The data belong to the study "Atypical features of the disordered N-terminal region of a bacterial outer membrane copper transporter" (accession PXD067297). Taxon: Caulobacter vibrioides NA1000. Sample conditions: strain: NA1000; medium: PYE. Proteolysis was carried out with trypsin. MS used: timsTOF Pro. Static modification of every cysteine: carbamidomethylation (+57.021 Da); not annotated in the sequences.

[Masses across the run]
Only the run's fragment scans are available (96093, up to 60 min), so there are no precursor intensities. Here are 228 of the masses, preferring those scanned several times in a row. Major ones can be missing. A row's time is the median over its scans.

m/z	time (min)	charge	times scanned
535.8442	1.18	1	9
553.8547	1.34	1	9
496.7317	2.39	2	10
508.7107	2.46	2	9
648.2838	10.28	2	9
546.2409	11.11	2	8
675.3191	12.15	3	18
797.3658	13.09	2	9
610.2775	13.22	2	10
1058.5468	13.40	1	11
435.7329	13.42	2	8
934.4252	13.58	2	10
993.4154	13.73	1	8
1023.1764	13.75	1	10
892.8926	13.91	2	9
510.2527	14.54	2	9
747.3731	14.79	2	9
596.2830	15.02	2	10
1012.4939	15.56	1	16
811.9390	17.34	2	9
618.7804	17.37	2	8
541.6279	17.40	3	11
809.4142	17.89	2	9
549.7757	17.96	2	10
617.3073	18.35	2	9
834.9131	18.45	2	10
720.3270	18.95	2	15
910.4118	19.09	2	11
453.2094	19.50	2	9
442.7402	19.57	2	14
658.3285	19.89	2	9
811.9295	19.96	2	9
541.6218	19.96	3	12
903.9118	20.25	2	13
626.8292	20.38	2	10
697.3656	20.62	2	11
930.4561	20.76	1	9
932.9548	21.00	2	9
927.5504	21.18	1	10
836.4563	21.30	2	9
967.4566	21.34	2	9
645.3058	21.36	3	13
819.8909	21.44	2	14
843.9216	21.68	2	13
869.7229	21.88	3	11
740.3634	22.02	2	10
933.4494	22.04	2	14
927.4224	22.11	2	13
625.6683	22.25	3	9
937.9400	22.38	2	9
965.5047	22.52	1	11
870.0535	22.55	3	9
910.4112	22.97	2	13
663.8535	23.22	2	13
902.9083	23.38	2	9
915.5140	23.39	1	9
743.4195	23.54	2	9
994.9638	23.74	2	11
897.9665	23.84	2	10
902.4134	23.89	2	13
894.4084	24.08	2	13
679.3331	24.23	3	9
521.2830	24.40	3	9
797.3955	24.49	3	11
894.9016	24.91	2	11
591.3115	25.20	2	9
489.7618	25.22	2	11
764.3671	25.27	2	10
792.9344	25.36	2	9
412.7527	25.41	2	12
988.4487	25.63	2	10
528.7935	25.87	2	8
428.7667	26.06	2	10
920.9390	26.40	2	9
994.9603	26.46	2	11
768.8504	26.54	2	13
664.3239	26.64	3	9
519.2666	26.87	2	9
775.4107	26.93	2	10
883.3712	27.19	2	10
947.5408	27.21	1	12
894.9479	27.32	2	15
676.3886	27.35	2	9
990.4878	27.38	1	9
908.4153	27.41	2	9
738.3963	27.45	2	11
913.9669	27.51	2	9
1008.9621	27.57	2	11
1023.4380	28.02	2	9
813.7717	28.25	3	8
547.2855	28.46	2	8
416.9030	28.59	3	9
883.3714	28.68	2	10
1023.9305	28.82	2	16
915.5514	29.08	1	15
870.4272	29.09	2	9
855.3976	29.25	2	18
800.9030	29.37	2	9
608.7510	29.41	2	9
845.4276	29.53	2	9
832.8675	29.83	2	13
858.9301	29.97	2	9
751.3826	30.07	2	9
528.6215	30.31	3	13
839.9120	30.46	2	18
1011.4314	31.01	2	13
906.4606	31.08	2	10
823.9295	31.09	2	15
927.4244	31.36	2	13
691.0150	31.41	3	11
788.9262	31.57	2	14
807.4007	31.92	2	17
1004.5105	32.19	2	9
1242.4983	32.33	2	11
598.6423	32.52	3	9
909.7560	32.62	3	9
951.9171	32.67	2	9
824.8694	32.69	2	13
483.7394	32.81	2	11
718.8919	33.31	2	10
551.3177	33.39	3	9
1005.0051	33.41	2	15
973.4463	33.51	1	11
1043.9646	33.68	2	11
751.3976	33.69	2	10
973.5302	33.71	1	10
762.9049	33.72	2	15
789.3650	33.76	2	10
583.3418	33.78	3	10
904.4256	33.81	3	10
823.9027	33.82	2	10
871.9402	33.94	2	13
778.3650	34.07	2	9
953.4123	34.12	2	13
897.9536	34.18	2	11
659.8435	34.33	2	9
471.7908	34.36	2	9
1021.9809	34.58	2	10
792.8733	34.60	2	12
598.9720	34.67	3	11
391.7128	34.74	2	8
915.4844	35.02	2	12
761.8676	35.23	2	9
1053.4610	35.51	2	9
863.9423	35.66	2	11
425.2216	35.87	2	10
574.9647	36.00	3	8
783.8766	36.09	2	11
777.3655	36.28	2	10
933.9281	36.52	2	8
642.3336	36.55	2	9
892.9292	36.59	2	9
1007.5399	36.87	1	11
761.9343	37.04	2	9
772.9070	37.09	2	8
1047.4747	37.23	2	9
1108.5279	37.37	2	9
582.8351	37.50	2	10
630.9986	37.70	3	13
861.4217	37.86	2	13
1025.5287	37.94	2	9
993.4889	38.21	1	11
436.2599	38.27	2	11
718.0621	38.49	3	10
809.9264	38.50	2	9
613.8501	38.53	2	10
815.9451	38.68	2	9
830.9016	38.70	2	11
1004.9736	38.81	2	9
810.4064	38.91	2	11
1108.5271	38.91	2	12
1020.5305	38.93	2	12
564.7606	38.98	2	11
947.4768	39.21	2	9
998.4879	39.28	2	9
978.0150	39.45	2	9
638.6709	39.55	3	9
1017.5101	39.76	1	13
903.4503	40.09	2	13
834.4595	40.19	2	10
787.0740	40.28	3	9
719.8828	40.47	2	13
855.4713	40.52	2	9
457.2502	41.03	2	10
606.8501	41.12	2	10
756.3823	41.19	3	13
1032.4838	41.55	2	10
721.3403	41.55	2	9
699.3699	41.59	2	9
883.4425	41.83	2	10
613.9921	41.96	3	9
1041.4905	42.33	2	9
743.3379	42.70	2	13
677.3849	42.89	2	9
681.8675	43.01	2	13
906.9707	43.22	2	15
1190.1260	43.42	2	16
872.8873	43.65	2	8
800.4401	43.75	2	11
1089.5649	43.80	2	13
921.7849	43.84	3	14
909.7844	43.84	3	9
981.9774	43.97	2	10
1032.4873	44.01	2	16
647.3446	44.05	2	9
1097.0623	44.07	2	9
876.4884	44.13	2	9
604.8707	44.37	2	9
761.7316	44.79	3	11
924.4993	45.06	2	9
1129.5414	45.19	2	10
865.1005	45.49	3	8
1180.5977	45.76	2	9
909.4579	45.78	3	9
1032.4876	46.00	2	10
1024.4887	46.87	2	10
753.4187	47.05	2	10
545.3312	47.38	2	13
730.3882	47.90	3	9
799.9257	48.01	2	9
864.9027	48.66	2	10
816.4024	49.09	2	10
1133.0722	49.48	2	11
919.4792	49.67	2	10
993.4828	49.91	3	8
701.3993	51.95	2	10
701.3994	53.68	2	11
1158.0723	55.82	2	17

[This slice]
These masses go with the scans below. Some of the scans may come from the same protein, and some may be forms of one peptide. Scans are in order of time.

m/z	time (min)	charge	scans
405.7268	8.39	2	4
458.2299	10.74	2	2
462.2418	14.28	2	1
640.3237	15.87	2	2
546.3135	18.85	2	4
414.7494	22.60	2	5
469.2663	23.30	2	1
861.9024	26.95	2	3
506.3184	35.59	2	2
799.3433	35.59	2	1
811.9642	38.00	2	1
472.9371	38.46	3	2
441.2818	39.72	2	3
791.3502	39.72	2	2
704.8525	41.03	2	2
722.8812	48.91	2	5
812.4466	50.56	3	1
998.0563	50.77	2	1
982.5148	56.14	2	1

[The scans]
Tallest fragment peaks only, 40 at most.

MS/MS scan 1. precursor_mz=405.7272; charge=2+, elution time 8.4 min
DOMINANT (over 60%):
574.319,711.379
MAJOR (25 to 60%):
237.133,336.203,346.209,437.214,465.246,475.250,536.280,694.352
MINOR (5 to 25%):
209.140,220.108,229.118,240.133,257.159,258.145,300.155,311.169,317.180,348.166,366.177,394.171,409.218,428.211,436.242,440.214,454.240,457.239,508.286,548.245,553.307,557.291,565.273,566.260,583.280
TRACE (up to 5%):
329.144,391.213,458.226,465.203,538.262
Best hit: VHVEAQK
Assignment confidence: 99%
Alternative assignments: none
Source protein: 4-hydroxy-3-methylbut-2-enyl diphosphate reductase (ispH, Q9A345)
Peak assignments: 346.209 y3; 475.250 y4; 574.319 y5; 711.379 y6; 237.133 b2; 336.203 b3; 465.246 b4; 536.280 b5; 257.159 y2-H2O; 258.145 y2-NH3; 457.239 y4-H2O; 458.226 y4-NH3; 557.291 y5-NH3; 694.352 y6-NH3; 209.140 a2; 508.286 a5; 229.118 VE internal; 300.155 VEA internal; 329.144 EAQ internal; 348.166 HVE-H2O internal; 366.177 HVE internal; 428.211 VEAQ internal; 437.214 HVEA internal

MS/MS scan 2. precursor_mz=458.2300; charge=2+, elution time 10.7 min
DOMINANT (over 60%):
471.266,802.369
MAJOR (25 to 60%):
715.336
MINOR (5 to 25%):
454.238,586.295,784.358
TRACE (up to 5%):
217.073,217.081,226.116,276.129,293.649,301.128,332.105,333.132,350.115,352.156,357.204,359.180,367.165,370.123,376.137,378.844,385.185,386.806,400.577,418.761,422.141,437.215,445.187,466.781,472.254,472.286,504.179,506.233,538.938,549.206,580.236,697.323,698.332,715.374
Best hit: ISEDPQAR
Assignment confidence: 99%
Alternative assignments: none
Source protein: Iron-sulfur cluster carrier protein (CCNA_02180, A0A0H3CBE0)
Peak assignments: 471.266 y4; 586.295 y5; 293.649 y5++; 715.336 y6; 802.369 y7; 445.187 b4; 454.238 y4-NH3; 697.323 y6-H2O; 784.358 y7-H2O; 217.081 SE internal

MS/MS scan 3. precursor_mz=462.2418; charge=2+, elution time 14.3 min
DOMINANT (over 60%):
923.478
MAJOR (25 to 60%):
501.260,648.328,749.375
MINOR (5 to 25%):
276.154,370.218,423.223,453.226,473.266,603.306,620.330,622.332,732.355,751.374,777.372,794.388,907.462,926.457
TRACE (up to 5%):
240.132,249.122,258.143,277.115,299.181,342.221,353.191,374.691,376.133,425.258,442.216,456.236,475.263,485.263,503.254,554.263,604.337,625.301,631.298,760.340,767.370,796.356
Best hit: RAAAMFEK
Assignment confidence: 99%
Alternative assignments: none
Source protein: Iron-sulfur cluster carrier protein (CCNA_02180, A0A0H3CBE0)
Peak assignments: 276.154 y2; 423.223 y3; 554.263 y4; 625.301 y5; 767.370 y7; 299.181 b3; 370.218 b4; 501.260 b5; 648.328 b6; 777.372 b7; 258.143 y2-H2O; 353.191 b4-NH3; 631.298 b6-NH3; 760.340 b7-NH3; 342.221 a4; 473.266 a5; 620.330 a6; 749.375 a7; 923.478 parent; 249.122 FE-CO internal; 277.115 FE internal

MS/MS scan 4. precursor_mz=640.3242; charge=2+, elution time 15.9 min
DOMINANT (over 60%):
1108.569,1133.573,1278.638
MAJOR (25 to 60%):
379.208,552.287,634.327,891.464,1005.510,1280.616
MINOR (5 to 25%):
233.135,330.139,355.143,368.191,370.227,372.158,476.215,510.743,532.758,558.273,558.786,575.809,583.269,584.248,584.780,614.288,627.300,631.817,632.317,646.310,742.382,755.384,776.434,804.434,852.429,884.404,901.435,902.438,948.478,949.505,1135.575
Best hit: LHQPGTGLSGGQQ
Assignment confidence: 99%
Alternative assignments: none
Source protein: Phosphate import ATP-binding protein PstB (pstB, B8GYG4)
Peak assignments: 476.215 y5; 646.310 y7; 901.435 y10; 379.208 b3; 634.327 b6; 804.434 b8; 891.464 b9; 948.478 b10; 1005.510 b11; 1133.573 b12; 884.404 y10-NH3; 233.135 b2-H2O; 558.273 b12-H2O++; 776.434 a8; 631.817 parent-NH3++; 330.139 SGGQ internal; 902.438 y10 M+1

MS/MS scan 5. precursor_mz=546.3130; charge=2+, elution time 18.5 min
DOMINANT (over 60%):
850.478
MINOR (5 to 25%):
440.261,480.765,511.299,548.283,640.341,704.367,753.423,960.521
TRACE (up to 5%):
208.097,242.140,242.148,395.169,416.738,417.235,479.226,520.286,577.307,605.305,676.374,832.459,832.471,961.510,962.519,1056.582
Best hit: LQPLEAHGVK
Assignment confidence: 99%
Alternative assignments: none
Source protein: Iron-sulfur cluster carrier protein (CCNA_02180, A0A0H3CBE0)
Peak assignments: 440.261 y4; 511.299 y5; 640.341 y6; 753.423 y7; 850.478 y8; 242.148 b2; 832.471 y8-H2O; 416.738 y8-H2O++; 960.521 y9-H2O; 961.510 y9-NH3; 480.765 y9-H2O++; 395.169 EAHG internal; 548.283 PLEAH internal; 605.305 PLEAHG internal; 962.519 y9-NH3 M+1

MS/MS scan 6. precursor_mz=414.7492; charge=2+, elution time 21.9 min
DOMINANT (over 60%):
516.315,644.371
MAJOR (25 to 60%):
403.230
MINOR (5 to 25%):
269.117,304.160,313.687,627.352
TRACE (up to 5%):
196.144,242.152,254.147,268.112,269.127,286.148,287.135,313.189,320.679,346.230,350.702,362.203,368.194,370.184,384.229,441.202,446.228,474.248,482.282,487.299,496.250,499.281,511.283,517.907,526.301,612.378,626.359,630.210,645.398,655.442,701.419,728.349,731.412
Best hit: AIQIVER
Assignment confidence: 99%
Alternative assignments: none
Source protein: 4-hydroxy-3-methylbut-2-enyl diphosphate reductase (ispH, Q9A345)
Peak assignments: 304.160 y2; 403.230 y3; 516.315 y4; 644.371 y5; 313.189 b3; 286.148 y2-H2O; 287.135 y2-NH3; 499.281 y4-NH3; 626.359 y5-H2O; 627.352 y5-NH3; 313.687 y5-H2O++; 242.152 IQ internal

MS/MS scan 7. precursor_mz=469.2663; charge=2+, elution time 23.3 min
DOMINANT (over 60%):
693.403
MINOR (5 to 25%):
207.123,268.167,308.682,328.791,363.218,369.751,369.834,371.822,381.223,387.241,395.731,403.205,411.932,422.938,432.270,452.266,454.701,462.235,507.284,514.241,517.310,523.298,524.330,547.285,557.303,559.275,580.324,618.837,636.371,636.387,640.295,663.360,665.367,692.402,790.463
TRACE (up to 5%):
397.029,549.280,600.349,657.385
Best hit: FPGIAAPHK
Assignment confidence: 99%
Alternative assignments: none
Source protein: 4-hydroxy-3-methylbut-2-enyl diphosphate reductase (ispH, Q9A345)
Peak assignments: 381.223 y3; 452.266 y4; 523.298 y5; 636.387 y6; 693.403 y7; 790.463 y8; 395.731 y8++; 557.303 b6; 268.167 PGI internal

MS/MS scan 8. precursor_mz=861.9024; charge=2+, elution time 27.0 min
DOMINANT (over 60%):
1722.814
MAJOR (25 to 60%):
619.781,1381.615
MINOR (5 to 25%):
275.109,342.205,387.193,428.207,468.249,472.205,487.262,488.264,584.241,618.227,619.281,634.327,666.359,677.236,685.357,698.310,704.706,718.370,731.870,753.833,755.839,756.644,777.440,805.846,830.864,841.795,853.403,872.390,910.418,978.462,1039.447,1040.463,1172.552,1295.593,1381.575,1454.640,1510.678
Best hit: LVESGPTEEM(ox)FTNPR
Assignment confidence: 99%
Alternative assignments: none
Source protein: Phosphate import ATP-binding protein PstB (pstB, B8GYG4)
Peak assignments: 487.262 y4; 634.327 y5; 910.418 y7; 1039.447 y8; 619.281 y10++; 1381.615 y12; 1510.678 y13; 755.839 y13++; 342.205 b3; 468.249 b5-H2O; 666.359 b7-H2O; 1172.552 b11-CH4SO; 853.403 parent-NH3++; 1722.814 parent; 619.781 y10++ M+1

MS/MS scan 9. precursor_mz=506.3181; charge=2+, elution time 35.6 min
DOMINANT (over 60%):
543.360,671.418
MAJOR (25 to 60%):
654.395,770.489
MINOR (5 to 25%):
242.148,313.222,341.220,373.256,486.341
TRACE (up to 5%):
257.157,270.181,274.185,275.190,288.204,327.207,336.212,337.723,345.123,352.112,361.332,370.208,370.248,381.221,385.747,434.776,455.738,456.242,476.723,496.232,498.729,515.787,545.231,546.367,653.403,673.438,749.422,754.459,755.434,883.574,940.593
Best hit: AGLVQGLVVR
Assignment confidence: 99%
Alternative assignments: none
Source protein: Iron-sulfur cluster carrier protein (CCNA_02180, A0A0H3CBE0)
Peak assignments: 274.185 y2; 373.256 y3; 486.341 y4; 543.360 y5; 671.418 y6; 336.212 y6++; 770.489 y7; 385.747 y7++; 883.574 y8; 940.593 y9; 242.148 b3; 341.220 b4; 257.157 y2-NH3; 654.395 y6-NH3; 313.222 a4; 270.181 GLV internal

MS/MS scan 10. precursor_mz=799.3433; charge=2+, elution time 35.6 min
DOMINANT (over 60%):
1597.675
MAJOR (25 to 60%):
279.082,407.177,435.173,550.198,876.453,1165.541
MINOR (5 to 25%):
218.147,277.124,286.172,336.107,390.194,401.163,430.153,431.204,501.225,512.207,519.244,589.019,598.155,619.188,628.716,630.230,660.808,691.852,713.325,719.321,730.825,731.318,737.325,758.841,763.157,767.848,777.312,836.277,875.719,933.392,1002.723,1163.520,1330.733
Best hit: M(ox)MGVDGDPLFENEK
Assignment confidence: 80%
Alternative assignments: MM(ox)GVDGDPLFENEK - 20%
The doubt is over which residue is modified.
Source protein: Iron-sulfur cluster carrier protein (CCNA_02180, A0A0H3CBE0)
Peak assignments (best match): 390.194 y3; 519.244 y4; 876.453 y7; 1163.520 y10; 279.082 b2; 336.107 b3; 435.173 b4; 550.198 b5; 501.225 y4-H2O; 407.177 a4

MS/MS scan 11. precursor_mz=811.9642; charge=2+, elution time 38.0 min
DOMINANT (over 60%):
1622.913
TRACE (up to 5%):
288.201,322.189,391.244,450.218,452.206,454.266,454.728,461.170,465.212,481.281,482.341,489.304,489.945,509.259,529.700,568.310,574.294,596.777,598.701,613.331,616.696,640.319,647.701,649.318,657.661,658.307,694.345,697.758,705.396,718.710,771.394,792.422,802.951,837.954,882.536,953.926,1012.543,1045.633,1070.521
Best hit: HLAEQSELILVVGSK
Assignment confidence: 60%
Alternative assignments: none
Source protein: 4-hydroxy-3-methylbut-2-enyl diphosphate reductase (ispH, Q9A345), if the peptide is right
Peak assignments: 489.304 y5; 322.189 b3; 454.728 b8++; 802.951 parent-H2O++; 1622.913 parent

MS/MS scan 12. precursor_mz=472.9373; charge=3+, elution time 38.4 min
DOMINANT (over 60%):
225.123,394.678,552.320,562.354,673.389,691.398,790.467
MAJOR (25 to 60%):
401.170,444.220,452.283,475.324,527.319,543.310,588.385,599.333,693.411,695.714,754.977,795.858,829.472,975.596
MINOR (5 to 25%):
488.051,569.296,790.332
Best hit: AELEAIVESSLKK
Assignment confidence: 99%
Alternative assignments: none
Source protein: Phosphate import ATP-binding protein PstB (pstB, B8GYG4)
Peak assignments: 475.324 y4; 562.354 y5; 691.398 y6; 790.467 y7; 452.283 y8++; 552.320 y10++; 673.389 y12++; 543.310 y10-H2O++

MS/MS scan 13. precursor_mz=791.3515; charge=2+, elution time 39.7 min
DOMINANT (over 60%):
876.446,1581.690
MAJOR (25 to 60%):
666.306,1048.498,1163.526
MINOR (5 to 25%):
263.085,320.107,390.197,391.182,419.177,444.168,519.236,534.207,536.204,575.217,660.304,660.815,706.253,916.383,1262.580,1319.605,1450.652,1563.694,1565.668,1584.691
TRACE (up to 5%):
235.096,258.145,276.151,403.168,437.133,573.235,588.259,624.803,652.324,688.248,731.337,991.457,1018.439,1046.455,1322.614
Best hit: MMGVDGDPLFENEK
Assignment confidence: 99%
Alternative assignments: none
Source protein: Iron-sulfur cluster carrier protein (CCNA_02180, A0A0H3CBE0)
Peak assignments: 276.151 y2; 390.197 y3; 519.236 y4; 666.306 y5; 876.446 y7; 991.457 y8; 1048.498 y9; 1163.526 y10; 1262.580 y11; 1319.605 y12; 660.304 y12++; 1450.652 y13; 263.085 b2; 320.107 b3; 419.177 b4; 534.207 b5; 706.253 b7; 916.383 b9; 258.145 y2-H2O; 688.248 b7-H2O; 235.096 a2; 391.182 a4; 1581.690 parent

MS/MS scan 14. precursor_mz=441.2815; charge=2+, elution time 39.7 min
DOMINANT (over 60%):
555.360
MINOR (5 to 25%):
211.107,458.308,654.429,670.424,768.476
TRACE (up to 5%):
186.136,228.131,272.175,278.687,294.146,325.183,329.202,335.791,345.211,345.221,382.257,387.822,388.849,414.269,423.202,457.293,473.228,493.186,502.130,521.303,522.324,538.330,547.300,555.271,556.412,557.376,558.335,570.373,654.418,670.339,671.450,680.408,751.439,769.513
Best hit: LNVPLLGR
Assignment confidence: 99%
Alternative assignments: none
Source protein: Iron-sulfur cluster carrier protein (CCNA_02180, A0A0H3CBE0)
Peak assignments: 345.221 y3; 458.308 y4; 555.360 y5; 654.429 y6; 768.476 y7; 228.131 b2; 538.330 y5-NH3; 751.439 y7-NH3; 211.107 b2-NH3

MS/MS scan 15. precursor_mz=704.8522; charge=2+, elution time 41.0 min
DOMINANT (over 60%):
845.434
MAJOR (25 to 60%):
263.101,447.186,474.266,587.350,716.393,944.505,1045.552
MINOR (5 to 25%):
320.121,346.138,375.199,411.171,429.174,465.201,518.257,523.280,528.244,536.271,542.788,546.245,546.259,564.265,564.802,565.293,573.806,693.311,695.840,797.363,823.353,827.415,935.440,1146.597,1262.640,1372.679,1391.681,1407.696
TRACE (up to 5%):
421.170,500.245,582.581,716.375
Best hit: FDTTVEELVEAR
Assignment confidence: 99%
Alternative assignments: none
Source protein: 4-hydroxy-3-methylbut-2-enyl diphosphate reductase (ispH, Q9A345)
Peak assignments: 375.199 y3; 474.266 y4; 587.350 y5; 716.393 y6; 845.434 y7; 944.505 y8; 1045.552 y9; 523.280 y9++; 1146.597 y10; 573.806 y10++; 263.101 b2; 465.201 b4; 564.265 b5; 693.311 b6; 935.440 b8; 827.415 y7-H2O; 564.802 y10-H2O++; 565.293 y10-NH3++; 346.138 b3-H2O; 447.186 b4-H2O; 546.259 b5-H2O; 536.271 a5; 695.840 parent-H2O++

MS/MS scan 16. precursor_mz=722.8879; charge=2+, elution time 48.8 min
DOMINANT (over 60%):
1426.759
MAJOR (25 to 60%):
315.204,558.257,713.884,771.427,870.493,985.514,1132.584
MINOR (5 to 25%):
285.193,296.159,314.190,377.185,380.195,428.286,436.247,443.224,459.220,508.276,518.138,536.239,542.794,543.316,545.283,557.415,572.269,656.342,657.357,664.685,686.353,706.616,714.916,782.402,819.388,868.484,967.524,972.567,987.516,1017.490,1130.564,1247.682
Best hit: QALFDVDLDIPAK
Assignment confidence: 99%
Alternative assignments: none
Source protein: Phosphate import ATP-binding protein PstB (pstB, B8GYG4)
Peak assignments: 315.204 y3; 428.286 y4; 543.316 y5; 771.427 y7; 870.493 y8; 985.514 y9; 1132.584 y10; 1017.490 b9; 1130.564 b10; 967.524 y9-H2O; 296.159 b3-NH3; 443.224 b4-NH3; 558.257 b5-NH3; 656.342 b6-H2O; 285.193 a3; 713.884 parent-H2O++

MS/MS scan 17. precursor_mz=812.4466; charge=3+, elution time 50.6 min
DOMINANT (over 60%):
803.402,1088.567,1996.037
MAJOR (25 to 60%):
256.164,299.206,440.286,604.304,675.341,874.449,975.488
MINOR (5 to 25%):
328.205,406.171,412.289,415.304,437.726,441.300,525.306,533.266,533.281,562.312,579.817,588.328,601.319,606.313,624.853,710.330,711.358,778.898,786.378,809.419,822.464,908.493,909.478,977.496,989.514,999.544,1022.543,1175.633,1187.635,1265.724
Best hit: ALAALPGVEQAQVVLTAQAAEGATR
Assignment confidence: 90%
Alternative assignments: none
Source protein: Iron-sulfur cluster carrier protein (CCNA_02180, A0A0H3CBE0)
Peak assignments: 533.266 y5; 604.304 y6; 675.341 y7; 803.402 y8; 874.449 y9; 437.726 y9++; 975.488 y10; 1088.567 y11; 1187.635 y12; 1996.037 y20; 256.164 b3; 440.286 b5; 822.464 b9; 786.378 y8-NH3; 989.514 y20-H2O++; 412.289 a5

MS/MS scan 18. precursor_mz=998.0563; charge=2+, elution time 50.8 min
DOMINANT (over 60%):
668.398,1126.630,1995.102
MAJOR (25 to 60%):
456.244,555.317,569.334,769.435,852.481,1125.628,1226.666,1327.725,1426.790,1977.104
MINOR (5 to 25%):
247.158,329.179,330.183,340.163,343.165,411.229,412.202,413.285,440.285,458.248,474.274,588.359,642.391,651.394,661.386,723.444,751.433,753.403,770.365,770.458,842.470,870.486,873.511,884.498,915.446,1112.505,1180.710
Best hit: IDGAVLVTTPQEIALIDAR
Assignment confidence: 90%
Alternative assignments: none
Source protein: Iron-sulfur cluster carrier protein (CCNA_02180, A0A0H3CBE0)
Peak assignments: 474.274 y4; 1125.628 y10; 1226.666 y11; 1327.725 y12; 1426.790 y13; 456.244 b5; 569.334 b6; 668.398 b7; 769.435 b8; 870.486 b9; 751.433 b8-H2O; 852.481 b9-H2O; 1995.102 parent

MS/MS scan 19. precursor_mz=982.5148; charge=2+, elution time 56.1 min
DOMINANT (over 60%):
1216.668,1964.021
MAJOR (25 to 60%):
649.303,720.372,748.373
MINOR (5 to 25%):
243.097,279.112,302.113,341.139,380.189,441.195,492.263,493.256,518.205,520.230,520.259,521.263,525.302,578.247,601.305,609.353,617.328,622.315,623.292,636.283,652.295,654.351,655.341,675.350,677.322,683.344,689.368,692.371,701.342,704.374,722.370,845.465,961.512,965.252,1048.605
Best hit: AGFMLEVPASVVASYAPVR
Assignment confidence: 60%
Alternative assignments: none
Source protein: Iron-sulfur cluster carrier protein (CCNA_02180, A0A0H3CBE0), if the peptide is right
Peak assignments: 692.371 y6; 1216.668 y12; 520.259 b5; 649.303 b6; 748.373 b7; 675.350 y6-NH3; 845.465 y8-NH3; 492.263 a5; 720.372 a7; 1964.021 parent; 525.302 PASVVA internal

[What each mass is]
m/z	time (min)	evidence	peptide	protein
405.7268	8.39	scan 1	VHVEAQK	ispH
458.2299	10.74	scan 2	ISEDPQAR	Iron-sulfur cluster carrier protein (A0A0H3CBE0)
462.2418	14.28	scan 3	RAAAMFEK	Iron-sulfur cluster carrier protein (A0A0H3CBE0)
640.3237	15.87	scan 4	LHQPGTGLSGGQQ	pstB
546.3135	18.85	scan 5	LQPLEAHGVK	Iron-sulfur cluster carrier protein (A0A0H3CBE0)
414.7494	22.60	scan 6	AIQIVER	ispH
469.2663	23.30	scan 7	FPGIAAPHK	ispH
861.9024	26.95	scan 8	LVESGPTEEM(ox)FTNPR	pstB
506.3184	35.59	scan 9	AGLVQGLVVR	Iron-sulfur cluster carrier protein (A0A0H3CBE0)
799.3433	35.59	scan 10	M(ox)MGVDGDPLFENEK (site uncertain)	Iron-sulfur cluster carrier protein (A0A0H3CBE0)
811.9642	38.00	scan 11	HLAEQSELILVVGSK (uncertain)	ispH, if the peptide is right
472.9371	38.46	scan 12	AELEAIVESSLKK	pstB
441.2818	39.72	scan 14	LNVPLLGR	Iron-sulfur cluster carrier protein (A0A0H3CBE0)
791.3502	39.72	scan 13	MMGVDGDPLFENEK	Iron-sulfur cluster carrier protein (A0A0H3CBE0)
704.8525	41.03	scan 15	FDTTVEELVEAR	ispH
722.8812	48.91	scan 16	QALFDVDLDIPAK	pstB
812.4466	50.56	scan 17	ALAALPGVEQAQVVLTAQAAEGATR	Iron-sulfur cluster carrier protein (A0A0H3CBE0)
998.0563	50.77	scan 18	IDGAVLVTTPQEIALIDAR	Iron-sulfur cluster carrier protein (A0A0H3CBE0)
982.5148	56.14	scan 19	AGFMLEVPASVVASYAPVR (uncertain)	Iron-sulfur cluster carrier protein (A0A0H3CBE0), if the peptide is right

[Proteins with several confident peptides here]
- Scans 1, 6, 7 and 15: 4 peptides of 4-hydroxy-3-methylbut-2-enyl diphosphate reductase (ispH, Q9A345). These scans cover residues 28-34, 112-118, 193-201 and 295-306 of its 319 residues. Scan 11 may belong here too.
- Scans 2, 3, 5, 9, 10, 13, 14, 17 and 18: 8 peptides of Iron-sulfur cluster carrier protein (CCNA_02180, A0A0H3CBE0). These scans cover residues 27-36, 64-88, 95-102, 163-186, 251-277 and 316-323 of its 366 residues. Scan 19 may belong here too.
- Scans 4, 8, 12 and 16: 4 peptides of Phosphate import ATP-binding protein PstB (pstB, B8GYG4). These scans cover residues 40-52, 141-153, 164-176 and 247-261 of its 274 residues.